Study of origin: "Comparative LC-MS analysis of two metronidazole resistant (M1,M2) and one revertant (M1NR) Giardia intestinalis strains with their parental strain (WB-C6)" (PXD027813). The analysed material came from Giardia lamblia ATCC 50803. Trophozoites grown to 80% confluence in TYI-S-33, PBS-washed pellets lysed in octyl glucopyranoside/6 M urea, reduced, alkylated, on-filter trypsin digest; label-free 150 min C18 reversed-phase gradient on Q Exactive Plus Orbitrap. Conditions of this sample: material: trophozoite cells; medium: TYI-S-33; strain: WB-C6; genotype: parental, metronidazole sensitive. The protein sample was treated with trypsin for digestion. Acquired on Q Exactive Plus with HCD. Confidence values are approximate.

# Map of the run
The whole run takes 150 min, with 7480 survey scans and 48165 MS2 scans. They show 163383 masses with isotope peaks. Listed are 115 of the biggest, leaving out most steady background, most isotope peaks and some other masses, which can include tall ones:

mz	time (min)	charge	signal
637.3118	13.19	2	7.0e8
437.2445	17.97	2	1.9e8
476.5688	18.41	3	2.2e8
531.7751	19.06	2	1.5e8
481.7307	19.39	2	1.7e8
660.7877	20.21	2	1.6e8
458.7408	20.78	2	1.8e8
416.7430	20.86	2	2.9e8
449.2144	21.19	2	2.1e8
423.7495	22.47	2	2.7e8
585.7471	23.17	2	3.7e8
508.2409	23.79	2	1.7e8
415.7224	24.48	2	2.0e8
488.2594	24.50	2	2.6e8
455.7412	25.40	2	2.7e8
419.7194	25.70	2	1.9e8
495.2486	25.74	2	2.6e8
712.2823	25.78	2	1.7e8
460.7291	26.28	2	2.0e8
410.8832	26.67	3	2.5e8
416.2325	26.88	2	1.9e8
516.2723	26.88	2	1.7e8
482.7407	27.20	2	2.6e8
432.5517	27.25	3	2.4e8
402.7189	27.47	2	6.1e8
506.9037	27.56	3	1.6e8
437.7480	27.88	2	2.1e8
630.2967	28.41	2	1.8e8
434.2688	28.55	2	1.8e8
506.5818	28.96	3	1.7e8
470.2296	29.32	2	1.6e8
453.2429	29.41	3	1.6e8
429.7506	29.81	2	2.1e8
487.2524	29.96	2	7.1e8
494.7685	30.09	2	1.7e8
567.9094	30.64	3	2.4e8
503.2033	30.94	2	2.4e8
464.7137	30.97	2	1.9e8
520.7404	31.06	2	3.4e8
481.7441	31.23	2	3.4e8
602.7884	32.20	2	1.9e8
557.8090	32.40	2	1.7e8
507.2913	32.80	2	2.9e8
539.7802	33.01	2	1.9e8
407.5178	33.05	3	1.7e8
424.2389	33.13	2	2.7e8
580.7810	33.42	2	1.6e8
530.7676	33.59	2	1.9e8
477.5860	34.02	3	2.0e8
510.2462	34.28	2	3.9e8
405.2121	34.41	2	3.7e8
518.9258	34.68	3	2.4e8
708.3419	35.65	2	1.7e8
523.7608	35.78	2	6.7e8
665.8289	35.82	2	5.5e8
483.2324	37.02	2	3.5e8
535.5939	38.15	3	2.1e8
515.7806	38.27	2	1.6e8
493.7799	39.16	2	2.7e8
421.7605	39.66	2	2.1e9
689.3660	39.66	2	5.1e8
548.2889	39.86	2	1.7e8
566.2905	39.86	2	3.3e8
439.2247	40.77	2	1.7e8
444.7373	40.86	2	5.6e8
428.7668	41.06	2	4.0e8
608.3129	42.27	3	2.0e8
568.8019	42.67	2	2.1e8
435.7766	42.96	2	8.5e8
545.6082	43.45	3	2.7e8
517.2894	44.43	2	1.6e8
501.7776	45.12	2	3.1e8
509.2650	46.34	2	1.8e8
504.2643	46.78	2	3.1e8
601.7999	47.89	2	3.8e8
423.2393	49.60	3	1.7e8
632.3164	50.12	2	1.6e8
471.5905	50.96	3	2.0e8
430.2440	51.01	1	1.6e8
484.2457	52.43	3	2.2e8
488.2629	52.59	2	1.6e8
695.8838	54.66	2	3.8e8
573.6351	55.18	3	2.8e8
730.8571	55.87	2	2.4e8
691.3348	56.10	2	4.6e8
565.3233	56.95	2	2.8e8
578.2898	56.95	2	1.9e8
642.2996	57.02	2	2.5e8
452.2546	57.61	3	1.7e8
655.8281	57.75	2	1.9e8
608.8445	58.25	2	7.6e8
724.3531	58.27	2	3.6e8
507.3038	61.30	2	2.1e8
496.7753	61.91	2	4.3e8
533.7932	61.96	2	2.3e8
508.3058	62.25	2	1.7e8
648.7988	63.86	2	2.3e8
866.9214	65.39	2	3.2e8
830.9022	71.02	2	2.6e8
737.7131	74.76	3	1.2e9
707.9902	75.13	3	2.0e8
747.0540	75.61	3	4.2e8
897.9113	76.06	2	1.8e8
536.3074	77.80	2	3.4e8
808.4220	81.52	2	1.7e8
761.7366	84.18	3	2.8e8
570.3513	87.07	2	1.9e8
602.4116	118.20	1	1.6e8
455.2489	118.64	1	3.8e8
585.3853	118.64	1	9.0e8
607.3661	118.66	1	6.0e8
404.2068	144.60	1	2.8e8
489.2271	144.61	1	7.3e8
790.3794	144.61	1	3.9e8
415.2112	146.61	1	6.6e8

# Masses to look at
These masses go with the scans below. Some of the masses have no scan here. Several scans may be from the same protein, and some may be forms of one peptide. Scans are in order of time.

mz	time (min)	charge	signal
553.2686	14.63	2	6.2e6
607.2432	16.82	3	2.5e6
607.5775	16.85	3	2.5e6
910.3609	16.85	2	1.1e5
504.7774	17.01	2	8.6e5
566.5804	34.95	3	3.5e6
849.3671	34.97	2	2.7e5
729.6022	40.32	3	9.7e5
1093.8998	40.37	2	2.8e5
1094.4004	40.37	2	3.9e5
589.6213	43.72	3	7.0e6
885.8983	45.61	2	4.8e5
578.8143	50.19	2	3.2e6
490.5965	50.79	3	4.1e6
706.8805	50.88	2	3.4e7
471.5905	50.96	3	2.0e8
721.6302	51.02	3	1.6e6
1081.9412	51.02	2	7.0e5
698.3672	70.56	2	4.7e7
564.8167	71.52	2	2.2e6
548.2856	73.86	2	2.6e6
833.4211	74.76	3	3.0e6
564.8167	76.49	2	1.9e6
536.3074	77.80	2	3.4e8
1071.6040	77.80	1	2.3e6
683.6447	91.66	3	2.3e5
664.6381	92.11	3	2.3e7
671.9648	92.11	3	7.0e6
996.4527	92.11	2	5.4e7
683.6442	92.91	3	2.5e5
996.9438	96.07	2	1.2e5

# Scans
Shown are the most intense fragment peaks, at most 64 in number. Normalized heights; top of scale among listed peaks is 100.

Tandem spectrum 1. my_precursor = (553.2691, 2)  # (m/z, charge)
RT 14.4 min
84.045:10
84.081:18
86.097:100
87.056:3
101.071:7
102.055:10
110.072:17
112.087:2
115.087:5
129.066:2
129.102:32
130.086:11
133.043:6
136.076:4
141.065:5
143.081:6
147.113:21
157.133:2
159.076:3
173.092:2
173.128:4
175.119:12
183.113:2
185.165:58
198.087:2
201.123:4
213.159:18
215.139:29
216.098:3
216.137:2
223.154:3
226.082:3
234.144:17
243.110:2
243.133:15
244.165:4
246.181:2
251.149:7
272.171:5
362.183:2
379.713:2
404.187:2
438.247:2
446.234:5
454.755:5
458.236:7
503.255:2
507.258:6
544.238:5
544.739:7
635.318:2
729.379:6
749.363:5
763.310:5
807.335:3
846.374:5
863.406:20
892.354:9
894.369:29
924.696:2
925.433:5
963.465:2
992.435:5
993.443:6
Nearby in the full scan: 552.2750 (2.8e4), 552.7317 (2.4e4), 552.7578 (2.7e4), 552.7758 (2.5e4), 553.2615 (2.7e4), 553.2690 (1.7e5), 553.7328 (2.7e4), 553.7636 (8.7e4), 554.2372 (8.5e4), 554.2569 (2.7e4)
ID: LENNQC[Carbamidomethyl]ISK
P(correct): 99%
Other contenders: n/a
Source protein: High cysteine membrane protein Group 2 (GL50803_0016721, A0A644FB39)
Assigned peaks: {"84.045": "imm. E-H2O", "84.081": "imm. K-NH3", "86.097": "imm. L/I", "87.056": "imm. N", "101.071": "imm. Q", "102.055": "imm. E", "129.102": "y1-H2O+", "130.086": "y1-NH3+", "133.043": "imm. C(cam)", "147.113": "y1+", "215.139": "a2+", "216.137": "y2-H2O+", "234.144": "y2+", "243.133": "b2+", "507.258": "y4+", "635.318": "y5+", "749.363": "y6+", "846.374": "y7-NH3+", "863.406": "y7+", "992.435": "y8+", "993.443": "y8+ isotope"}

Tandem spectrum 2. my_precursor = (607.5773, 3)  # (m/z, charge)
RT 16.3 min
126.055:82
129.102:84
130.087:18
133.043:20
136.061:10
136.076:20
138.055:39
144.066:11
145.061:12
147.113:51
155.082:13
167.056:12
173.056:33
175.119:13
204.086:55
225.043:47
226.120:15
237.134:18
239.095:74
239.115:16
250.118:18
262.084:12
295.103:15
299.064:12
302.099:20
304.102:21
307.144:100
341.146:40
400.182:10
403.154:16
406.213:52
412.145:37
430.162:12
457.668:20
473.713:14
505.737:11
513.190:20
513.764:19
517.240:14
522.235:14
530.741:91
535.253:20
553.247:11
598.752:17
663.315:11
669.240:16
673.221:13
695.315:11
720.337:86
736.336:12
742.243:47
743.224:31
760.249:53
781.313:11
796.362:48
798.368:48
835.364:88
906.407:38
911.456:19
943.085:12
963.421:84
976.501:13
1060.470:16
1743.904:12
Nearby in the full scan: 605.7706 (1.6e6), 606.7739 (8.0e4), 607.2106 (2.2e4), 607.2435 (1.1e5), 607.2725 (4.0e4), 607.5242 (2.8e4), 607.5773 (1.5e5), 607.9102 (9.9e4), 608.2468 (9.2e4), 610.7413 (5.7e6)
ID: NC[Carbamidomethyl]HTC[Carbamidomethyl]SPGADGQEVC[Carbamidomethyl]K with an M+1 precursor
P(correct): 99%
Other contenders: n/a
Source protein: High cysteine membrane protein Group 2 (GL50803_0016721, A0A644FB39)
Assigned peaks: {"129.102": "y1-H2O+", "130.087": "y1-NH3+", "133.043": "imm. C(cam)", "145.061": "internal DG-CO", "147.113": "y1+", "155.082": "internal PG", "173.056": "internal DG", "226.120": "internal PGA", "239.115": "internal HT", "262.084": "internal TC[Carbamidomethyl]", "307.144": "y2+", "341.146": "internal PGAD", "406.213": "y3+", "412.145": "b3+", "430.162": "internal DGQE", "457.668": "b8++", "513.190": "b4+", "517.240": "y4-H2O+", "522.235": "y10-NH3++", "530.741": "y10++", "535.253": "y4+", "663.315": "y5+", "673.221": "b5+", "720.337": "y6+", "742.243": "b6-H2O+", "743.224": "b6-NH3+", "760.249": "b6+", "835.364": "y7+", "906.407": "y8+", "963.421": "y9+", "1060.470": "y10+"}

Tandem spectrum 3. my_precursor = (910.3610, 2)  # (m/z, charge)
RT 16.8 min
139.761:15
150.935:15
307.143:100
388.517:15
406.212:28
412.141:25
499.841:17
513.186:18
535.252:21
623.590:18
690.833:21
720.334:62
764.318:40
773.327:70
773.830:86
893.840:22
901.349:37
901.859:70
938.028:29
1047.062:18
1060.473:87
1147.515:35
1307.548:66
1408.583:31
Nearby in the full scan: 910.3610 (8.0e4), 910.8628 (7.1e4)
ID: NC[Carbamidomethyl]HTC[Carbamidomethyl]SPGADGQEVC[Carbamidomethyl]K
P(correct): 99%
Other contenders: n/a
Source protein: High cysteine membrane protein Group 2 (GL50803_0016721, A0A644FB39)
Assigned peaks: {"307.143": "y2+", "406.212": "y3+", "412.141": "b3+", "513.186": "b4+", "535.252": "y4+", "720.334": "y6+", "764.318": "y14-H2O++", "773.327": "y14++", "773.830": "y14++ isotope", "901.349": "precursor-H2O++", "901.859": "precursor-NH3++", "1060.473": "y10+", "1147.515": "y11+", "1307.548": "y12+", "1408.583": "y13+"}

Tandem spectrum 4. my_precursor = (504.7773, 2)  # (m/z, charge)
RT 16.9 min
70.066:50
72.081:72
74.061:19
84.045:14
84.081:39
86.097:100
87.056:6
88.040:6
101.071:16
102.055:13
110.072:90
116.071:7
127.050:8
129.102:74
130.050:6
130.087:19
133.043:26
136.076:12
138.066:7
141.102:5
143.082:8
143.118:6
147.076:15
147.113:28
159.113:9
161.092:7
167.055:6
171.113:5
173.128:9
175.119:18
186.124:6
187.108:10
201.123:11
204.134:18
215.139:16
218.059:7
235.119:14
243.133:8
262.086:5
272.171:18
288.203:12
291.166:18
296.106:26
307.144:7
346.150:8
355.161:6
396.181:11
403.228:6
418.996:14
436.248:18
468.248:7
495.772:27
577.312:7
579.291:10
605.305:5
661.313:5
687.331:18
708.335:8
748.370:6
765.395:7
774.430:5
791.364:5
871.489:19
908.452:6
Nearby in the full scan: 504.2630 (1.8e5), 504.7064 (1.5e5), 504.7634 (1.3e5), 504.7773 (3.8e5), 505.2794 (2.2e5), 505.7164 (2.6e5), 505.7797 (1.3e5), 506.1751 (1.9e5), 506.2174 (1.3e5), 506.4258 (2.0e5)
ID: HPEQLISGK
P(correct): 99%
Other contenders: n/a
Source protein: Tubulin alpha chain (GL50803_00103676, A8BPC0)
Assigned peaks: {"70.066": "imm. P", "84.045": "imm. E-H2O", "84.081": "imm. K-NH3", "86.097": "imm. L/I", "101.071": "imm. Q", "102.055": "imm. E", "110.072": "imm. H", "129.102": "y1-H2O+", "130.087": "y1-NH3+", "147.113": "y1+", "186.124": "y2-H2O+", "187.108": "y2-NH3+", "204.134": "y2+", "235.119": "b2+", "291.166": "y3+", "346.150": "b3-H2O+", "355.161": "internal PEQ", "436.248": "y8++", "468.248": "internal PEQL", "495.772": "precursor-H2O++", "577.312": "a5+", "605.305": "b5+", "774.430": "y7+", "871.489": "y8+"}

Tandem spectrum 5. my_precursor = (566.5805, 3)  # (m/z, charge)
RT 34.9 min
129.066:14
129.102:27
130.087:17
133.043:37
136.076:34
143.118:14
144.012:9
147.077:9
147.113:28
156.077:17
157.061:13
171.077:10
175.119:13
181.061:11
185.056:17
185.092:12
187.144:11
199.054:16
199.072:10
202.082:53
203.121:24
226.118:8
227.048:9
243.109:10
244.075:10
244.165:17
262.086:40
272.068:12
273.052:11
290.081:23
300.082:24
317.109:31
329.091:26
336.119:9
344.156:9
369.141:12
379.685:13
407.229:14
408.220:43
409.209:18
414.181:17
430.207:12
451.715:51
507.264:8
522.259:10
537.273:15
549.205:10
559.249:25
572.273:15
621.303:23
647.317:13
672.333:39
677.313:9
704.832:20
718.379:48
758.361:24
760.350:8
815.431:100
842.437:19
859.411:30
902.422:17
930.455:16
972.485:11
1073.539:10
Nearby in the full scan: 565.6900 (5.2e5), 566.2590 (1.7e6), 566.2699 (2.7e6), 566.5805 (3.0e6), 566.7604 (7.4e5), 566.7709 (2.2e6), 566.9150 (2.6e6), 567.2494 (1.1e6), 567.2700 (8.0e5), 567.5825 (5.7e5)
ID: C[Carbamidomethyl]EDGYTLTHNTC[Carbamidomethyl]VK
P(correct): 99%
Other contenders: n/a
Source protein: High cysteine membrane protein Group 2 (GL50803_0016721, A0A644FB39)
Assigned peaks: {"129.102": "y1-H2O+", "130.087": "y1-NH3+", "133.043": "a1+", "136.076": "imm. Y", "147.113": "y1+", "262.086": "a2+", "272.068": "b2-H2O+", "290.081": "b2+", "336.119": "internal DGY", "379.685": "y6++", "430.207": "y7++", "507.264": "y4+", "537.273": "y9++", "621.303": "y5+", "647.317": "y11++", "704.832": "y12++", "758.361": "y6+", "760.350": "y13-H2O++", "859.411": "y7+", "972.485": "y8+", "1073.539": "y9+"}
Apparently also in the isolation window: SNDPPVDYPK/2 at m/z 566.27, with b2+ 202.082, y2+ 244.165, b3+ 317.109, y3+ 407.229, y4+ 522.259, y6+ 718.379, y7+ 815.431, y8+ 930.455

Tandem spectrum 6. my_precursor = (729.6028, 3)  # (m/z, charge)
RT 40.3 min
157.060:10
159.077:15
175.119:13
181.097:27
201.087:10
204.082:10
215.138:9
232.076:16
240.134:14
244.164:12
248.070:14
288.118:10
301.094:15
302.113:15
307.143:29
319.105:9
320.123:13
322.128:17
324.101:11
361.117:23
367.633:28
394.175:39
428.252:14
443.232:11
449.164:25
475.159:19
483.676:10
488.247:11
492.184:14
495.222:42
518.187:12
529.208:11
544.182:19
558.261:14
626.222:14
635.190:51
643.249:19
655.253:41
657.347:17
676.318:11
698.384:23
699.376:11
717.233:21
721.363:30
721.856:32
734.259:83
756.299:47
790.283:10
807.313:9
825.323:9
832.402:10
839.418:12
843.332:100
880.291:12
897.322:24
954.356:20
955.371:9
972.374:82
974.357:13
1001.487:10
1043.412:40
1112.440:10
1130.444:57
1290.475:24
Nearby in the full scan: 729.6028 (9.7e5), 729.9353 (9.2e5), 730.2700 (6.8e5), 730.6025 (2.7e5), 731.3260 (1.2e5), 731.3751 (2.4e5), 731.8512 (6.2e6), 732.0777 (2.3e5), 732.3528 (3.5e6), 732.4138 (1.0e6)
ID: C[Carbamidomethyl]AENC[Carbamidomethyl]VYC[Carbamidomethyl]SAESTC[Carbamidomethyl]TSC[Carbamidomethyl]K
P(correct): 99%
Other contenders: n/a
Source protein: High cysteine membrane protein Group 2 (GL50803_0016721, A0A644FB39)
Assigned peaks: {"159.077": "internal SA", "201.087": "internal AE", "204.082": "a2+", "232.076": "b2+", "248.070": "internal C[Carbamidomethyl]S", "288.118": "internal SAE", "301.094": "internal C[Carbamidomethyl]SA-H2O", "307.143": "y2+", "319.105": "internal C[Carbamidomethyl]SA", "324.101": "internal YC[Carbamidomethyl]", "361.117": "b3+", "394.175": "y3+", "475.159": "b4+", "495.222": "y4+", "635.190": "b5+", "655.253": "y5+", "717.233": "b6-NH3+", "734.259": "b6+", "756.299": "y6+", "825.323": "y7-H2O+", "843.332": "y7+", "880.291": "b7-NH3+", "897.322": "b7+", "954.356": "y8-H2O+", "972.374": "y8+", "1043.412": "y9+", "1112.440": "y10-H2O+", "1130.444": "y10+", "1290.475": "y11+"}

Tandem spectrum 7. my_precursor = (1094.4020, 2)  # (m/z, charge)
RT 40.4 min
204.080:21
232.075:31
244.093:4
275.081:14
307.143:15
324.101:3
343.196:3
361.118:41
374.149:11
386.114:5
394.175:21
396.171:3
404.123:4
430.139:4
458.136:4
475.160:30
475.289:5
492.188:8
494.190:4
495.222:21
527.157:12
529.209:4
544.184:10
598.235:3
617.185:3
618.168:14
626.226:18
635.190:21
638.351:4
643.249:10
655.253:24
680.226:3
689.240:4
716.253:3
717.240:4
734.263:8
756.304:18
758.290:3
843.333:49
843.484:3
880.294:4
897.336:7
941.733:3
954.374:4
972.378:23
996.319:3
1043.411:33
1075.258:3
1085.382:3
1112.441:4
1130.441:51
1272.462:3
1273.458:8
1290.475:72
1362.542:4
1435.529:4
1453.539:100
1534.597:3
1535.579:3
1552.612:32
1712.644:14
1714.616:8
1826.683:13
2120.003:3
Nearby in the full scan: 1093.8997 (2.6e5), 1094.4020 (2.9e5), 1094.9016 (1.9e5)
ID: C[Carbamidomethyl]AENC[Carbamidomethyl]VYC[Carbamidomethyl]SAESTC[Carbamidomethyl]TSC[Carbamidomethyl]K with an M+1 precursor
P(correct): 99%
Other contenders: n/a
Source protein: High cysteine membrane protein Group 2 (GL50803_0016721, A0A644FB39)
Assigned peaks: {"204.080": "a2+", "232.075": "b2+", "244.093": "internal EN", "275.081": "internal NC[Carbamidomethyl]", "307.143": "y2+", "324.101": "internal YC[Carbamidomethyl]", "361.118": "b3+", "374.149": "internal NC[Carbamidomethyl]V", "386.114": "internal ENC[Carbamidomethyl]-H2O", "394.175": "y3+", "404.123": "internal ENC[Carbamidomethyl]", "458.136": "b4-NH3+", "475.160": "b4+", "495.222": "y4+", "617.185": "b5-H2O+", "618.168": "b5-NH3+", "635.190": "b5+", "655.253": "y5+", "716.253": "b6-H2O+", "717.240": "b6-NH3+", "734.263": "b6+", "756.304": "y6+", "843.333": "y7+", "880.294": "b7-NH3+", "954.374": "y8-H2O+", "972.378": "y8+", "1043.411": "y9+", "1085.382": "precursor-NH3++", "1112.441": "y10-H2O+", "1130.441": "y10+", "1272.462": "y11-H2O+", "1273.458": "y11-NH3+", "1290.475": "y11+", "1435.529": "y12-H2O+", "1453.539": "y12+", "1534.597": "y13-H2O+", "1535.579": "y13-NH3+", "1552.612": "y13+", "1712.644": "y14+", "1826.683": "y15+"}

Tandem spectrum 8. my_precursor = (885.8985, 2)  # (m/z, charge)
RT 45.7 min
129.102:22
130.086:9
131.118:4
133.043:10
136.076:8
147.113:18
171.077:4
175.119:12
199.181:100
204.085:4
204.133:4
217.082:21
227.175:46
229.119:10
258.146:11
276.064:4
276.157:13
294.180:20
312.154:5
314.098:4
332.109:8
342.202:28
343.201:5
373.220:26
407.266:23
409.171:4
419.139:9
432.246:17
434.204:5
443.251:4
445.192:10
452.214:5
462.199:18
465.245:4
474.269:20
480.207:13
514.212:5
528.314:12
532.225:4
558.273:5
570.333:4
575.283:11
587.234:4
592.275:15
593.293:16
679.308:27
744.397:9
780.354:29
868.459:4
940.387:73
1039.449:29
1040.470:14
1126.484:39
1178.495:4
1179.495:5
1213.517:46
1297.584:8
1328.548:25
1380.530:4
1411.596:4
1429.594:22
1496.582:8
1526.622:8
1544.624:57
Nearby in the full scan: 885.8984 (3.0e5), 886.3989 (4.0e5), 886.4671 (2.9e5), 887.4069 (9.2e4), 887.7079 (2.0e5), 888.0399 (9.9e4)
ID: ILDTDSSVC[Carbamidomethyl]TSC[Carbamidomethyl]GVEK
P(correct): 99%
Other contenders: n/a
Source protein: High cysteine membrane protein Group 2 (GL50803_0016721, A0A644FB39)
Assigned peaks: {"129.102": "y1-H2O+", "130.086": "y1-NH3+", "133.043": "imm. C(cam)", "147.113": "y1+", "199.181": "a2+", "217.082": "internal DT", "227.175": "b2+", "229.119": "internal LD", "258.146": "y2-H2O+", "276.157": "y2+", "314.098": "internal DTD-H2O", "332.109": "internal DTD", "342.202": "b3+", "419.139": "internal DTDS", "432.246": "y4+", "443.251": "b4+", "445.192": "internal LDTD", "558.273": "b5+", "592.275": "y5+", "679.308": "y6+", "780.354": "y7+", "940.387": "y8+", "1039.449": "y9+", "1126.484": "y10+", "1213.517": "y11+", "1328.548": "y12+", "1429.594": "y13+", "1526.622": "y14-H2O+", "1544.624": "y14+"}

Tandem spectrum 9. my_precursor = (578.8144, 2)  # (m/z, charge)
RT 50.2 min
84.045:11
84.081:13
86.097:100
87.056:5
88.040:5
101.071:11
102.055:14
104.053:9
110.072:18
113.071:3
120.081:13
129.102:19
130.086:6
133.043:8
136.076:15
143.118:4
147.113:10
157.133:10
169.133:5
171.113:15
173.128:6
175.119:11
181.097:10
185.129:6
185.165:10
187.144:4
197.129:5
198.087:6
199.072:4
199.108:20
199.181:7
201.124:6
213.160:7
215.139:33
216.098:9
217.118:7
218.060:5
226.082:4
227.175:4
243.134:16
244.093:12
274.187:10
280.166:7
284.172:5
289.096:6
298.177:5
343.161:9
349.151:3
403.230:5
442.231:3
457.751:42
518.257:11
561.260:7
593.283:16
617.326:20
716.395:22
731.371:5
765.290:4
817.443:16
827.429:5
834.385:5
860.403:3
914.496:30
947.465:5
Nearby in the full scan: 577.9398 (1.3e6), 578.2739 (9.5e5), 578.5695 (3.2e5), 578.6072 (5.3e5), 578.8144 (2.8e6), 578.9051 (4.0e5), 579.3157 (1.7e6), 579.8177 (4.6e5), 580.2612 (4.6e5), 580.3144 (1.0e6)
ID: LEPTVVDEVR
P(correct): 99%
Other contenders: n/a
Source protein: Tubulin alpha chain (GL50803_00103676, A8BPC0)
Assigned peaks: {"84.045": "imm. E-H2O", "86.097": "imm. L/I", "88.040": "imm. D", "102.055": "imm. E", "171.113": "internal PT-CO", "173.128": "internal TV-CO", "175.119": "y1+", "181.097": "internal PT-H2O", "199.108": "internal PT", "201.124": "internal TV", "215.139": "a2+", "243.134": "b2+", "274.187": "y2+", "280.166": "internal PTV-H2O", "298.177": "internal PTV", "403.230": "y3+", "457.751": "y8++", "518.257": "y4+", "617.326": "y5+", "716.395": "y6+", "817.443": "y7+", "914.496": "y8+"}

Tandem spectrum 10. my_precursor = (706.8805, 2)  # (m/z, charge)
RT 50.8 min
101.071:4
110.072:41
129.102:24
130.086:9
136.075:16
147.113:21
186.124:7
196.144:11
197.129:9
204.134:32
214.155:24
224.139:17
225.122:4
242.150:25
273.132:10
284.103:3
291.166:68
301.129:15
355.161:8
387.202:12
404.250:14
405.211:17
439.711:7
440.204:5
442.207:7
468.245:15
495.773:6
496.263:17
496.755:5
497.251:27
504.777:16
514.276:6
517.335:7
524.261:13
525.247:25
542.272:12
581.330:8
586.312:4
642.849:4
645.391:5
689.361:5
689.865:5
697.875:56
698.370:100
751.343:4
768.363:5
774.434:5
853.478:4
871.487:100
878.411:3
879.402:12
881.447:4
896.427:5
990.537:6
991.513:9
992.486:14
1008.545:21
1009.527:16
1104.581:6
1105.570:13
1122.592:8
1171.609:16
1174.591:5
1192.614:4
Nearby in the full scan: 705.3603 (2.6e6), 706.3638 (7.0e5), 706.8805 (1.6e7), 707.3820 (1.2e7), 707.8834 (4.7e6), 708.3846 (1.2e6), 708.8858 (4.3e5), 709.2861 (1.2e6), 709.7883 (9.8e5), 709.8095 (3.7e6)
Relative to scan 4, the neutral mass is about 404.21 Da heavier. Recurring here: that scan's y1+, y2+, y3+, y7+ and y8+.
ID: QLYHPEQLISGK
P(correct): 99%
Other contenders: n/a
Source protein: Tubulin alpha chain (GL50803_00103676, A8BPC0)
Assigned peaks: {"101.071": "a1+", "110.072": "imm. H", "129.102": "y1-H2O+", "130.086": "y1-NH3+", "136.075": "imm. Y", "147.113": "y1+", "186.124": "y2-H2O+", "204.134": "y2+", "214.155": "a2+", "224.139": "b2-H2O+", "225.122": "b2-NH3+", "242.150": "b2+", "291.166": "y3+", "301.129": "internal YH", "355.161": "internal PEQ", "387.202": "b3-H2O+", "404.250": "y4+", "405.211": "b3+", "439.711": "b7-H2O++", "440.204": "b7-NH3++", "468.245": "internal PEQL", "495.773": "y9-H2O++", "504.777": "y9++", "514.276": "a4+", "517.335": "y5+", "524.261": "b4-H2O+", "525.247": "b4-NH3+", "542.272": "b4+", "581.330": "internal PEQLI", "586.312": "y10++", "642.849": "y11++", "645.391": "y6+", "697.875": "precursor-H2O++", "698.370": "precursor-NH3++", "751.343": "b6-NH3+", "768.363": "b6+", "774.434": "y7+", "853.478": "y8-H2O+", "871.487": "y8+", "878.411": "b7-H2O+", "879.402": "b7-NH3+", "896.427": "b7+", "990.537": "y9-H2O+", "992.486": "b8-NH3+", "1008.545": "y9+", "1104.581": "b9-H2O+", "1105.570": "b9-NH3+", "1122.592": "b9+", "1171.609": "y10+"}

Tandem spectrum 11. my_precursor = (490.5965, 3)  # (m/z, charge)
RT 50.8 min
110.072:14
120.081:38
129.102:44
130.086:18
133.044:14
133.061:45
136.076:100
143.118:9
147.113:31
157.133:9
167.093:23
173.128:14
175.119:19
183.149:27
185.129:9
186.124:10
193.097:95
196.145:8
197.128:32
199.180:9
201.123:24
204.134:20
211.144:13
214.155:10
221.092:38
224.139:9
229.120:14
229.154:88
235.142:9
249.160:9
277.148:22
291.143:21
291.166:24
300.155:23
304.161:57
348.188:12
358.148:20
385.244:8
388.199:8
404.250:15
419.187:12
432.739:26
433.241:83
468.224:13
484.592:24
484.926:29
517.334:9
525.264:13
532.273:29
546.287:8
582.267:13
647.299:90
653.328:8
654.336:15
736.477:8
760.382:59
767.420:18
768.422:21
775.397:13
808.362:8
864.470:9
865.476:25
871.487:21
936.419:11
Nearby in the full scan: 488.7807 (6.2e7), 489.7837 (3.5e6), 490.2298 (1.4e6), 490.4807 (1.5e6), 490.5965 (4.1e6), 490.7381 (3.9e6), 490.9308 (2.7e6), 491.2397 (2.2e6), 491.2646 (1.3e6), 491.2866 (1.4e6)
Against scan 10, this peptide measures about 57.02 Da heavier. The peaks in common include scan 10's y1+, y2+, y3+, y4+, y5+ and y8+.
ID: QLYH[Carbamidomethyl]PEQLISGK
P(correct): 70%
Other contenders: anything else - 30%
Source protein: Tubulin alpha chain (GL50803_00103676, A8BPC0), if the peptide is right
Assigned peaks: {"110.072": "imm. H", "129.102": "y1-H2O+", "130.086": "y1-NH3+", "136.076": "imm. Y", "147.113": "y1+", "186.124": "y2-H2O+", "204.134": "y2+", "214.155": "a2+", "224.139": "b2-H2O+", "291.143": "b4-H2O++", "291.166": "y3+", "404.250": "y4+", "468.224": "b7-H2O++", "484.592": "precursor-H2O+++", "484.926": "precursor-NH3+++", "517.334": "y5+", "582.267": "b4-NH3+", "653.328": "b11-H2O++", "808.362": "b6-NH3+", "871.487": "y8+", "936.419": "b7-NH3+"}

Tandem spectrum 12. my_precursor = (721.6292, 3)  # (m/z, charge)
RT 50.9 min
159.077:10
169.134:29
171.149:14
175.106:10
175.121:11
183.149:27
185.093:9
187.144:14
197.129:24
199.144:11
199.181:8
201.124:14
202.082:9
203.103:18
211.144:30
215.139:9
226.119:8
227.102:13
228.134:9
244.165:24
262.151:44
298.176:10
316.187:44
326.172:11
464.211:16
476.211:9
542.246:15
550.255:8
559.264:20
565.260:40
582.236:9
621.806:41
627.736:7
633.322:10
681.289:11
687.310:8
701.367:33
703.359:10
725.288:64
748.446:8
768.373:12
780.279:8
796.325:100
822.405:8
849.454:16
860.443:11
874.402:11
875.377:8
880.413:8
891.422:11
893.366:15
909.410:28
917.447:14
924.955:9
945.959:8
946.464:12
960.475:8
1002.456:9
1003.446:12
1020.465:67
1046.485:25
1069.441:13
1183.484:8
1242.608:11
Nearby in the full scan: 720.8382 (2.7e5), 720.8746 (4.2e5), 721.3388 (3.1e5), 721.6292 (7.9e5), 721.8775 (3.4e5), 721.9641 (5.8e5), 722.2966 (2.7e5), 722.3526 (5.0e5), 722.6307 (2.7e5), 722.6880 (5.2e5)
ID: TTTDC[Carbamidomethyl]SNLSNC[Carbamidomethyl]LAC[Carbamidomethyl]TSDSR
P(correct): 99%
Other contenders: n/a
Source protein: High cysteine membrane protein Group 2 (GL50803_0016721, A0A644FB39)
Assigned peaks: {"175.106": "a2+", "175.121": "y1+", "185.093": "b2-H2O+", "203.103": "b2+", "262.151": "y2+", "464.211": "y4+", "565.260": "y5+", "725.288": "y6+", "780.279": "b7+", "796.325": "y7+", "893.366": "b8+", "909.410": "y8+", "1069.441": "y9+", "1183.484": "y10+"}

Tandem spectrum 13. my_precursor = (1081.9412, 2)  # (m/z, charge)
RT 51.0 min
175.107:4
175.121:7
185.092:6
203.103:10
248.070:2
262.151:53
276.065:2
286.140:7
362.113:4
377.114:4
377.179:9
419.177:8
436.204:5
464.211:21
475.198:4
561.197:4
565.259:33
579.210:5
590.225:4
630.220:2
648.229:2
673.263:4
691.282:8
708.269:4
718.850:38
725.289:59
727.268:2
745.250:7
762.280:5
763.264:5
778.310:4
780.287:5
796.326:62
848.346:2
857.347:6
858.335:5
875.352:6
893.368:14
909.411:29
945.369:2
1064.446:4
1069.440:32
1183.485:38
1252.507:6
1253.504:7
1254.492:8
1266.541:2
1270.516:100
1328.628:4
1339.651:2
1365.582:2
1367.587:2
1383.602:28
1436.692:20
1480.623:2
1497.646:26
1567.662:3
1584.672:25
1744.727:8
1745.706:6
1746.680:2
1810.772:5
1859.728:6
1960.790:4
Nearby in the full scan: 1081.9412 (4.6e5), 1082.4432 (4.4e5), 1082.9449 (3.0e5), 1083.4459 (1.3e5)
Same neutral mass as scan 12, at another charge and at about the same time. Recurring here: that scan's y2+, y4+, y5+, y6+, y7+, y8+, y9+ and y10+.
ID: TTTDC[Carbamidomethyl]SNLSNC[Carbamidomethyl]LAC[Carbamidomethyl]TSDSR
P(correct): 99%
Other contenders: n/a
Source protein: High cysteine membrane protein Group 2 (GL50803_0016721, A0A644FB39)
Assigned peaks: {"175.107": "a2+", "175.121": "y1+", "185.092": "b2-H2O+", "203.103": "b2+", "248.070": "internal C[Carbamidomethyl]S", "262.151": "y2+", "276.065": "internal DC[Carbamidomethyl]", "286.140": "b3-H2O+", "362.113": "internal C[Carbamidomethyl]SN", "377.114": "internal TDC[Carbamidomethyl]", "377.179": "y3+", "419.177": "b4+", "464.211": "y4+", "475.198": "internal C[Carbamidomethyl]SNL", "561.197": "b5-H2O+", "565.259": "y5+", "579.210": "b5+", "648.229": "b6-H2O+", "708.269": "y6-NH3+", "725.289": "y6+", "762.280": "b7-H2O+", "763.264": "b7-NH3+", "778.310": "y7-H2O+", "780.287": "b7+", "796.326": "y7+", "875.352": "b8-H2O+", "893.368": "b8+", "909.411": "y8+", "1069.440": "y9+", "1183.485": "y10+", "1252.507": "y11-H2O+", "1253.504": "y11-H2O+ isotope", "1270.516": "y11+", "1365.582": "y12-H2O+", "1383.602": "y12+", "1480.623": "y13-NH3+", "1497.646": "y13+", "1567.662": "y14-NH3+", "1584.672": "y14+", "1859.728": "y16+", "1960.790": "y17+"}

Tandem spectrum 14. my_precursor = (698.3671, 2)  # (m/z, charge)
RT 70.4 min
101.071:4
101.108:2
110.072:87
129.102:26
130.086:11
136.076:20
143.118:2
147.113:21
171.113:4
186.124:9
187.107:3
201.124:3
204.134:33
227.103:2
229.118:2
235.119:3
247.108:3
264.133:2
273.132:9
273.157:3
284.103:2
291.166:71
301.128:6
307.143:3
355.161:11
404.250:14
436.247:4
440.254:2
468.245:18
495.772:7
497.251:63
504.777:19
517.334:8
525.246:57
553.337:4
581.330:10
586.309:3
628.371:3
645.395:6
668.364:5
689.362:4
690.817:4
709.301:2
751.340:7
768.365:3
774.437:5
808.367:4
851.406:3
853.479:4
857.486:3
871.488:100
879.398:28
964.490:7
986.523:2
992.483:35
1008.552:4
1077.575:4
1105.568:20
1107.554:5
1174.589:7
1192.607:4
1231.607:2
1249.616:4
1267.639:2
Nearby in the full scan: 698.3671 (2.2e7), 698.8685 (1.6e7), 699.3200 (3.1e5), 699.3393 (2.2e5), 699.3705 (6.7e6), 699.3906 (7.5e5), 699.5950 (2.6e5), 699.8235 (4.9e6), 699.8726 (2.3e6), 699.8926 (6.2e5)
Against scan 10, the neutral mass is about 17.03 Da lighter. The peaks in common include that scan's y4+, y5+, y6+, y7+, y8+, y9+, y9++ and y10++. Moved by the same mass: scan 10's b4+ to 525.246, b6+ to 751.340, b7+ to 879.398, b9+ to 1105.568.
ID: [Gln->pyro-Glu]-QLYHPEQLISGK
P(correct): 99%
Other contenders: n/a
Source protein: Tubulin alpha chain (GL50803_00103676, A8BPC0)
Assigned peaks: {"101.071": "imm. Q", "101.108": "imm. K", "110.072": "imm. H", "129.102": "y1-H2O+", "130.086": "y1-NH3+", "136.076": "imm. Y", "147.113": "y1+", "186.124": "y2-H2O+", "187.107": "y2-NH3+", "201.124": "internal IS", "204.134": "y2+", "227.103": "internal PE", "235.119": "internal HP", "273.132": "internal YH-CO", "273.157": "y3-H2O+", "291.166": "y3+", "301.128": "internal YH", "355.161": "internal PEQ", "404.250": "y4+", "436.247": "y8++", "468.245": "internal PEQL", "495.772": "y9-H2O++", "497.251": "a4+", "504.777": "y9++", "517.334": "y5+", "525.246": "b4+", "581.330": "internal PEQLI", "586.309": "y10++", "628.371": "y6-NH3+", "645.395": "y6+", "668.364": "internal PEQLIS", "689.362": "precursor-H2O++", "751.340": "b6+", "774.437": "y7+", "851.406": "a7+", "853.479": "y8-H2O+", "871.488": "y8+", "879.398": "b7+", "964.490": "a8+", "992.483": "b8+", "1008.552": "y9+", "1077.575": "a9+", "1105.568": "b9+", "1174.589": "b10-H2O+", "1192.607": "b10+", "1231.607": "b11-H2O+", "1249.616": "b11+"}

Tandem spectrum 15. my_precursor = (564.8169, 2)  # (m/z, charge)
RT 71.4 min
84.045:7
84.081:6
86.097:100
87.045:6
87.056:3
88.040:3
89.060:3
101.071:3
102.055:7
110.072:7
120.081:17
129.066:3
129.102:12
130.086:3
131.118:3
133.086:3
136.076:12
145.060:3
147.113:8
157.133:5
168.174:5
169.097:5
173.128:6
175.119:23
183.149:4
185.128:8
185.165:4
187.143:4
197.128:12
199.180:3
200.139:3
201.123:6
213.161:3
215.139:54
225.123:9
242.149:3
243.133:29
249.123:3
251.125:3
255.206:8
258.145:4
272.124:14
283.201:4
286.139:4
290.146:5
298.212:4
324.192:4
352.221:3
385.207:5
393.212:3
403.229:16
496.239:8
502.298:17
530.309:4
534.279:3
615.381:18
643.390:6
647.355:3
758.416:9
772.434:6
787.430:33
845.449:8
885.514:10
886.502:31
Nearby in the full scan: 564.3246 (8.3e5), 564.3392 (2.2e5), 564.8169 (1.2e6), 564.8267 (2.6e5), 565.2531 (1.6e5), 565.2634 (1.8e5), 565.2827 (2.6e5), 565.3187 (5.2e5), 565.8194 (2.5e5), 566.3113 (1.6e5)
ID: EIVD[Carbamidomethyl]LVLDR
P(correct): 90%
Other contenders: n/a
Source protein: Tubulin alpha chain (GL50803_00103676, A8BPC0)
Assigned peaks: {"84.045": "imm. E-H2O", "86.097": "imm. L/I", "88.040": "imm. D", "102.055": "a1+", "175.119": "y1+", "185.165": "internal IV-CO", "213.161": "internal IV", "215.139": "a2+", "225.123": "b2-H2O+", "243.133": "b2+", "258.145": "internal D[Carbamidomethyl]L-CO", "272.124": "internal VD[Carbamidomethyl]", "286.139": "internal D[Carbamidomethyl]L", "290.146": "y2+", "324.192": "b3-H2O+", "385.207": "internal IVD[Carbamidomethyl]", "403.229": "y3+", "496.239": "b4-H2O+", "502.298": "y4+", "615.381": "y5+", "787.430": "y6+", "886.502": "y7+"}

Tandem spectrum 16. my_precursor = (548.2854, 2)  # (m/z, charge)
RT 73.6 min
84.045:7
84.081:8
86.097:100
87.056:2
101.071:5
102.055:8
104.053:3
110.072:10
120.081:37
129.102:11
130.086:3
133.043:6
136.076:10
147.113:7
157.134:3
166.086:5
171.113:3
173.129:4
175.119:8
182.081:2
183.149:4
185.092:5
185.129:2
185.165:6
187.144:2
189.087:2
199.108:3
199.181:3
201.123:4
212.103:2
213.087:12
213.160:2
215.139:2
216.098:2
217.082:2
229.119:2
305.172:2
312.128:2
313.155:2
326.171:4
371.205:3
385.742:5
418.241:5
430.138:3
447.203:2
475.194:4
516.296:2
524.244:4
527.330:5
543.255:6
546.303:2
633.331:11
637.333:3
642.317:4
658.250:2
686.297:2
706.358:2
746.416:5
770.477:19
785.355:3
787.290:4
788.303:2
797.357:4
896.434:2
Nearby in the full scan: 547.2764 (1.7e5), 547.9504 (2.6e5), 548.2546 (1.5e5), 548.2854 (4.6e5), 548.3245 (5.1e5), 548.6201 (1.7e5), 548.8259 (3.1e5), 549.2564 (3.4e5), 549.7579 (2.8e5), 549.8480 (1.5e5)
ID: no peptide assigned

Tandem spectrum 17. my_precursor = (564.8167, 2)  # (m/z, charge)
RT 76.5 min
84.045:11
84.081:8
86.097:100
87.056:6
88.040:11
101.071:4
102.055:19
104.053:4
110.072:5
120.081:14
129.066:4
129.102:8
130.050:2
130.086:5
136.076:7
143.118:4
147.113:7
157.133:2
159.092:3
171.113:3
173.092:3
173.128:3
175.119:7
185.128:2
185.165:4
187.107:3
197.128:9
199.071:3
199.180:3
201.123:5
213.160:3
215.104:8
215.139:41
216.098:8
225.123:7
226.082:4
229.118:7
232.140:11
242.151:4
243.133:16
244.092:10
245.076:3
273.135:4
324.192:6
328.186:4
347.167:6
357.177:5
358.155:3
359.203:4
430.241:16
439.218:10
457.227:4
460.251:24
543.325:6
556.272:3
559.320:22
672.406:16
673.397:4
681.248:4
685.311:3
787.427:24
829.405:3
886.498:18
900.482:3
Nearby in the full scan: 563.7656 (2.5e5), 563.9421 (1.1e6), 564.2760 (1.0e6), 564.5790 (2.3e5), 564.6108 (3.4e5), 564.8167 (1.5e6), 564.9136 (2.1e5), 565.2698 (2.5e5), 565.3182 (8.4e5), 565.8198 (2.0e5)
Same precursor as scan 15, but 5 min later. A modification may sit on another residue here, which would move the fragments between the two sites. Recurring here: that scan's b2+, y1+, y6+ and y7+.
ID: EIVDLVLD[Carbamidomethyl]R
P(correct): 75%
Other contenders: anything else - 25%
Source protein: Tubulin alpha chain (GL50803_00103676, A8BPC0), if the peptide is right
Assigned peaks: {"84.045": "imm. E-H2O", "86.097": "imm. L/I", "88.040": "imm. D", "102.055": "a1+", "175.119": "y1+", "185.165": "internal IV-CO", "187.107": "internal VD-CO", "201.123": "internal DL-CO", "213.160": "internal IV", "215.104": "internal VD", "215.139": "a2+", "225.123": "b2-H2O+", "229.118": "internal DL", "243.133": "b2+", "324.192": "b3-H2O+", "328.186": "internal IVD", "347.167": "y2+", "439.218": "b4-H2O+", "457.227": "b4+", "460.251": "y3+", "559.320": "y4+", "672.406": "y5+", "787.427": "y6+", "886.498": "y7+"}

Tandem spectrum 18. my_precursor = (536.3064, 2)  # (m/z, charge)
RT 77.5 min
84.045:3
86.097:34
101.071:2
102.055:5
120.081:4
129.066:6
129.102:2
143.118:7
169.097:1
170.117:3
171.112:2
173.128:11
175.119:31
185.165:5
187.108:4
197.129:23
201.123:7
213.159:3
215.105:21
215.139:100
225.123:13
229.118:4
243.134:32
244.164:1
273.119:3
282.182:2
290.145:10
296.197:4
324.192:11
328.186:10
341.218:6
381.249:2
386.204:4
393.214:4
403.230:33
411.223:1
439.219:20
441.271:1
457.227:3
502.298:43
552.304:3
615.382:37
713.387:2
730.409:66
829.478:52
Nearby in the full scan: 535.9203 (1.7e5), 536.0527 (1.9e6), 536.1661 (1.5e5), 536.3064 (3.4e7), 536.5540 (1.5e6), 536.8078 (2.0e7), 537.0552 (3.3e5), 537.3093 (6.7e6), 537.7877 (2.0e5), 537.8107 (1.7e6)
Compared with scan 15, the neutral mass is about 57.02 Da lighter. Recurring here: scan 15's b2+, y1+, y2+, y3+, y4+ and y5+. Shifted by that mass: scan 15's y6+ to 730.409, y7+ to 829.478.
ID: EIVDLVLDR
P(correct): 99%
Other contenders: n/a
Source protein: Tubulin alpha chain (GL50803_00103676, A8BPC0)
Assigned peaks: {"84.045": "imm. E-H2O", "86.097": "imm. L/I", "102.055": "a1+", "175.119": "y1+", "185.165": "internal IV-CO", "187.108": "internal VD-CO", "201.123": "internal DL-CO", "213.159": "internal IV", "215.105": "internal VD", "215.139": "a2+", "225.123": "b2-H2O+", "229.118": "internal DL", "243.134": "b2+", "273.119": "y2-NH3+", "290.145": "y2+", "324.192": "b3-H2O+", "328.186": "internal IVD", "386.204": "y3-NH3+", "403.230": "y3+", "439.219": "b4-H2O+", "441.271": "internal IVDL", "457.227": "b4+", "502.298": "y4+", "552.304": "b5-H2O+", "615.382": "y5+", "713.387": "y6-NH3+", "730.409": "y6+", "829.478": "y7+"}

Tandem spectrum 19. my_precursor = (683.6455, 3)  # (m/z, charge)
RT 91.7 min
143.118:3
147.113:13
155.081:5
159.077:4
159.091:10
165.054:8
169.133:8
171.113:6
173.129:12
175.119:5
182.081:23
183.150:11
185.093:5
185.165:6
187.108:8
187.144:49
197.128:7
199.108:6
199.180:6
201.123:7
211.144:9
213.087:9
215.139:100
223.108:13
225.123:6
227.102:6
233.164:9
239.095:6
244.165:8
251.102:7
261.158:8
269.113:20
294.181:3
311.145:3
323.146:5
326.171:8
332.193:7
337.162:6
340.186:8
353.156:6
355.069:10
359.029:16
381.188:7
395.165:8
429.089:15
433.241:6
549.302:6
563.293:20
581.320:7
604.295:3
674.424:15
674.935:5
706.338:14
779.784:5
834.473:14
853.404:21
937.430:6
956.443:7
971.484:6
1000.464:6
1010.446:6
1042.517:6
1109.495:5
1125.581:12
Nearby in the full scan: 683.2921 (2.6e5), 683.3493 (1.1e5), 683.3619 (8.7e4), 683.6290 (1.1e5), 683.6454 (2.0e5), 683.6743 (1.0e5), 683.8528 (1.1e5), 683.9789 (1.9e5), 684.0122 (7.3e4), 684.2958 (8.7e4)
ID: TIGGGDDAFNTFFSE[Carbamidomethyl]TGAGK
P(correct): 40%
Other contenders: anything else - 60%
Source protein: Tubulin alpha chain (GL50803_00103676, A8BPC0), if the peptide is right
Assigned peaks: {"147.113": "y1+", "187.108": "y2-NH3+", "187.144": "a2+", "197.128": "b2-H2O+", "215.139": "b2+", "244.165": "a3+", "332.193": "y4+", "433.241": "y5+", "706.338": "y7+", "853.404": "y8+", "1000.464": "y9+"}

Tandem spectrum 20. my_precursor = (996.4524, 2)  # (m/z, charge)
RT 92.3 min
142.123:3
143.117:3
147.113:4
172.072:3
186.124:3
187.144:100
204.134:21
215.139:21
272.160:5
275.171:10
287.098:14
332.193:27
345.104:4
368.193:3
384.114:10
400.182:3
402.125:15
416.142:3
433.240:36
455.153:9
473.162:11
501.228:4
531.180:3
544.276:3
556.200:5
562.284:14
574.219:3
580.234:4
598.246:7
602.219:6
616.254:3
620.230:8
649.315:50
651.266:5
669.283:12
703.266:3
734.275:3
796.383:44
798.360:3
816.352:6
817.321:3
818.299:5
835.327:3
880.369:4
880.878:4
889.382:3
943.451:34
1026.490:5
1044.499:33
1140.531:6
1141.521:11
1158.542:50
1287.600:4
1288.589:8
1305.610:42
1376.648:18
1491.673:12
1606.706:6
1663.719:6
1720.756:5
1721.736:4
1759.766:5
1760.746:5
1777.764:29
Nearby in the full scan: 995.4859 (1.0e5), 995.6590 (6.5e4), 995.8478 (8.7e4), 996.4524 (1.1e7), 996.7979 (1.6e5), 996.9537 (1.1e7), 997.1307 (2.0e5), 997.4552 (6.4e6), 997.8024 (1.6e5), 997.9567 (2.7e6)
ID: TIGGGDDAFNTFFSETGAGK
P(correct): 99%
Other contenders: n/a
Source protein: Tubulin alpha chain (GL50803_00103676, A8BPC0)
Assigned peaks: {"147.113": "y1+", "172.072": "internal GGG", "186.124": "y2-H2O+", "187.144": "a2+", "204.134": "y2+", "215.139": "b2+", "272.160": "b3+", "275.171": "y3+", "287.098": "internal GGGD", "332.193": "y4+", "345.104": "internal GGDD", "368.193": "b5-H2O+", "433.240": "y5+", "501.228": "b6+", "544.276": "y6-H2O+", "562.284": "y6+", "598.246": "b7-H2O+", "616.254": "b7+", "649.315": "y7+", "669.283": "b8-H2O+", "796.383": "y8+", "816.352": "b9-H2O+", "880.878": "y18-NH3++", "889.382": "y18++", "943.451": "y9+", "1026.490": "y10-H2O+", "1044.499": "y10+", "1140.531": "y11-H2O+", "1141.521": "y11-NH3+", "1158.542": "y11+", "1287.600": "y12-H2O+", "1288.589": "y12-NH3+", "1305.610": "y12+", "1376.648": "y13+", "1491.673": "y14+", "1606.706": "y15+", "1663.719": "y16+", "1720.756": "y17+", "1759.766": "y18-H2O+", "1760.746": "y18-NH3+", "1777.764": "y18+"}

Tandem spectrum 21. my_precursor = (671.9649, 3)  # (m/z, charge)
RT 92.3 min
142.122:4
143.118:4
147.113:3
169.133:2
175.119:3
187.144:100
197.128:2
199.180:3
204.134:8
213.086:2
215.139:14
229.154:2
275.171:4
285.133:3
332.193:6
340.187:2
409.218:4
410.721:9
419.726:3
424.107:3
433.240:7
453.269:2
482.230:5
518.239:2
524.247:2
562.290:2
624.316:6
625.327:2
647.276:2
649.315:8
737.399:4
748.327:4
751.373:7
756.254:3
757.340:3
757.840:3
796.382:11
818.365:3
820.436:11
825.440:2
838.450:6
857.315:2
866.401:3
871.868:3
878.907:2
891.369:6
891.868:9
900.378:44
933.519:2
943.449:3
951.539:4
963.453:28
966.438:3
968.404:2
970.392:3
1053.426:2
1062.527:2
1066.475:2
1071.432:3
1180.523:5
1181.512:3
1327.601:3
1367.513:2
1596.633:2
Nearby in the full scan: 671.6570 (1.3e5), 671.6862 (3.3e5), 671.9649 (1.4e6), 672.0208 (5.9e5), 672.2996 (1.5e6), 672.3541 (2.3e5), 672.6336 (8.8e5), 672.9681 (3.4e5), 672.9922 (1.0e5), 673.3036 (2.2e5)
ID: no reliable match

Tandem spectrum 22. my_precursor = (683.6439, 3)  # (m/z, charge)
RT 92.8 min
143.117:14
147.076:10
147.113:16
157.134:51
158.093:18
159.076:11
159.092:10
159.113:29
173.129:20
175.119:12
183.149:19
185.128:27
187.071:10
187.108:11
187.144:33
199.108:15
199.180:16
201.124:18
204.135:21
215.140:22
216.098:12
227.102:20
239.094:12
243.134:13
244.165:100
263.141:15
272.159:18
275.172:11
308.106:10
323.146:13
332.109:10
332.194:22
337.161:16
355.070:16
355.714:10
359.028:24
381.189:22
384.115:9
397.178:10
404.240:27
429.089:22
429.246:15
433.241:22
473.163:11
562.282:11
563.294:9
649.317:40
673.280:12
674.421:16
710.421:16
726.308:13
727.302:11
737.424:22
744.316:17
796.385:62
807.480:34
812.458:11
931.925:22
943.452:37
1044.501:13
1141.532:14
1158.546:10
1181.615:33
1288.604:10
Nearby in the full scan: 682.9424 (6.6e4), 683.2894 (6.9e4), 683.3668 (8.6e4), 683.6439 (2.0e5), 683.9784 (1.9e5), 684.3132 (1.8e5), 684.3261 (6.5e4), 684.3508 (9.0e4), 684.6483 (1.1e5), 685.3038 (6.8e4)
ID: [Carbamidomethyl]-TIGGGDDAFNTFFSETGAGK
P(correct): 30%
Other contenders: TIGGGD[Carbamidomethyl]DAFNTFFSETGAGK - 20%; TIGGGDD[Carbamidomethyl]AFNTFFSETGAGK - 20%; anything else - 30%
Source protein: Tubulin alpha chain (GL50803_00103676, A8BPC0), if the peptide is right
Assigned peaks (first sequence): {"147.113": "y1+", "159.076": "b1+", "187.108": "y2-NH3+", "204.135": "y2+", "244.165": "a2+", "272.159": "b2+", "275.172": "y3+", "332.194": "y4+", "433.241": "y5+", "562.282": "y6+", "649.317": "y7+", "673.280": "b7+", "726.308": "b8-H2O+", "744.316": "b8+", "796.385": "y8+", "943.452": "y9+", "1044.501": "y10+", "1158.546": "y11+"}

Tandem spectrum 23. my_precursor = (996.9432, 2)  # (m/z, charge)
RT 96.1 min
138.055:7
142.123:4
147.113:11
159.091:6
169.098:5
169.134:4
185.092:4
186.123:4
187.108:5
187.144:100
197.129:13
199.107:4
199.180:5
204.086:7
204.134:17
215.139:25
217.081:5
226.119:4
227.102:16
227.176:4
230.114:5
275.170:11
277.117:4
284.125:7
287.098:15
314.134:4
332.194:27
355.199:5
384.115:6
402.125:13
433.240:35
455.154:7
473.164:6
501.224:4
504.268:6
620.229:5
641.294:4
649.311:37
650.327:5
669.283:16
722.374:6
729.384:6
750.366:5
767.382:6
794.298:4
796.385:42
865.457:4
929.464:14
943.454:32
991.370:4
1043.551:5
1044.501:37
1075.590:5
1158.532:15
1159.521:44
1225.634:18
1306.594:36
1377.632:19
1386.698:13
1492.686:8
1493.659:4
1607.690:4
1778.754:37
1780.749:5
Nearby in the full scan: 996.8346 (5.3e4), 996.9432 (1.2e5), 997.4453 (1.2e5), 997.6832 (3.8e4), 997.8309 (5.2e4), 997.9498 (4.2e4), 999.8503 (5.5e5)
Against scan 20, the neutral mass is about 0.98 Da heavier. Recurring here: that scan's y2+, y3+, y4+, y5+, y7+, y8+, y9+ and y10+. Moved by the same mass: scan 20's y11+ to 1159.521, y12+ to 1306.594, y13+ to 1377.632, y15+ to 1607.690, y18+ to 1778.754.
ID: TIGGGDDAFN[Deamidated]TFFSETGAGK
P(correct): 98%
Other contenders: n/a
Source protein: Tubulin alpha chain (GL50803_00103676, A8BPC0)
Assigned peaks: {"147.113": "y1+", "186.123": "y2-H2O+", "187.108": "y2-NH3+", "187.144": "a2+", "197.129": "b2-H2O+", "204.134": "y2+", "215.139": "b2+", "217.081": "internal N[Deamidated]T", "230.114": "internal TGA", "275.170": "y3+", "287.098": "internal GGGD", "332.194": "y4+", "433.240": "y5+", "501.224": "b6+", "649.311": "y7+", "669.283": "b8-H2O+", "796.385": "y8+", "943.454": "y9+", "1044.501": "y10+", "1159.521": "y11+", "1306.594": "y12+", "1377.632": "y13+", "1607.690": "y15+", "1778.754": "y18+"}

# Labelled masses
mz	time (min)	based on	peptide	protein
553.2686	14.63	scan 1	LENNQC[Carbamidomethyl]ISK	High cysteine membrane protein Group 2 (A0A644FB39)
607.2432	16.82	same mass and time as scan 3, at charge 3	NC[Carbamidomethyl]HTC[Carbamidomethyl]SPGADGQEVC[Carbamidomethyl]K	High cysteine membrane protein Group 2 (A0A644FB39)
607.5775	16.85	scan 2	NC[Carbamidomethyl]HTC[Carbamidomethyl]SPGADGQEVC[Carbamidomethyl]K with an M+1 precursor	High cysteine membrane protein Group 2 (A0A644FB39)
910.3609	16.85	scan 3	NC[Carbamidomethyl]HTC[Carbamidomethyl]SPGADGQEVC[Carbamidomethyl]K	High cysteine membrane protein Group 2 (A0A644FB39)
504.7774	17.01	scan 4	HPEQLISGK	Tubulin alpha chain (A8BPC0)
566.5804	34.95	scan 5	C[Carbamidomethyl]EDGYTLTHNTC[Carbamidomethyl]VK	High cysteine membrane protein Group 2 (A0A644FB39)
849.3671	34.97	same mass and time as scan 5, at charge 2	C[Carbamidomethyl]EDGYTLTHNTC[Carbamidomethyl]VK	High cysteine membrane protein Group 2 (A0A644FB39)
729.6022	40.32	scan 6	C[Carbamidomethyl]AENC[Carbamidomethyl]VYC[Carbamidomethyl]SAESTC[Carbamidomethyl]TSC[Carbamidomethyl]K	High cysteine membrane protein Group 2 (A0A644FB39)
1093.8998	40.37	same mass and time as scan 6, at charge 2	C[Carbamidomethyl]AENC[Carbamidomethyl]VYC[Carbamidomethyl]SAESTC[Carbamidomethyl]TSC[Carbamidomethyl]K	High cysteine membrane protein Group 2 (A0A644FB39)
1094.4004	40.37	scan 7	C[Carbamidomethyl]AENC[Carbamidomethyl]VYC[Carbamidomethyl]SAESTC[Carbamidomethyl]TSC[Carbamidomethyl]K with an M+1 precursor	High cysteine membrane protein Group 2 (A0A644FB39)
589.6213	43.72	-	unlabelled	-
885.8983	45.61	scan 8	ILDTDSSVC[Carbamidomethyl]TSC[Carbamidomethyl]GVEK	High cysteine membrane protein Group 2 (A0A644FB39)
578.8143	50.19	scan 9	LEPTVVDEVR	Tubulin alpha chain (A8BPC0)
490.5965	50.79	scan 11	QLYH[Carbamidomethyl]PEQLISGK (uncertain)	Tubulin alpha chain (A8BPC0), if the peptide is right
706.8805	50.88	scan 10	QLYHPEQLISGK	Tubulin alpha chain (A8BPC0)
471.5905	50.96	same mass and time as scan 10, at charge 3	QLYHPEQLISGK	Tubulin alpha chain (A8BPC0)
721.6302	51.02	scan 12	TTTDC[Carbamidomethyl]SNLSNC[Carbamidomethyl]LAC[Carbamidomethyl]TSDSR	High cysteine membrane protein Group 2 (A0A644FB39)
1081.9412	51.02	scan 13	TTTDC[Carbamidomethyl]SNLSNC[Carbamidomethyl]LAC[Carbamidomethyl]TSDSR	High cysteine membrane protein Group 2 (A0A644FB39)
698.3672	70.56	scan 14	[Gln->pyro-Glu]-QLYHPEQLISGK	Tubulin alpha chain (A8BPC0)
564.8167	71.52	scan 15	EIVD[Carbamidomethyl]LVLDR	Tubulin alpha chain (A8BPC0)
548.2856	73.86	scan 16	unlabelled	-
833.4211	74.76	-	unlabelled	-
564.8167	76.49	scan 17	EIVDLVLD[Carbamidomethyl]R (uncertain)	Tubulin alpha chain (A8BPC0), if the peptide is right
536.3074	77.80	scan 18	EIVDLVLDR	Tubulin alpha chain (A8BPC0)
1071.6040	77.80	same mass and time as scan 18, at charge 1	EIVDLVLDR	Tubulin alpha chain (A8BPC0)
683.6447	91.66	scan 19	TIGGGDDAFNTFFSE[Carbamidomethyl]TGAGK (only a guess)	Tubulin alpha chain (A8BPC0), if the peptide is right
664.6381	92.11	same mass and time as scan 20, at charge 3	TIGGGDDAFNTFFSETGAGK	Tubulin alpha chain (A8BPC0)
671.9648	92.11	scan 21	unlabelled	-
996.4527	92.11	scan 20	TIGGGDDAFNTFFSETGAGK	Tubulin alpha chain (A8BPC0)
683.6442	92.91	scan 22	[Carbamidomethyl]-TIGGGDDAFNTFFSETGAGK (only a guess)	Tubulin alpha chain (A8BPC0), if the peptide is right
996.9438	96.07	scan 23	TIGGGDDAFN[Deamidated]TFFSETGAGK	Tubulin alpha chain (A8BPC0)

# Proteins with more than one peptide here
- Scans 1, 2, 3, 5, 6, 7, 8, 12 and 13: 6 peptides of High cysteine membrane protein Group 2 (GL50803_0016721, A0A644FB39). These scans cover residues 137-154, 314-332, 377-385, 390-405, 412-427 and 548-561 of its 597 residues.
- Scans 4, 9, 10, 14, 15, 18, 20 and 23: 5 peptides of Tubulin alpha chain (GL50803_00103676, A8BPC0). These scans cover residues 41-60, 70-79, 85-96 and 113-121 of its 454 residues. Scans 11, 17, 19 and 22 may belong here too.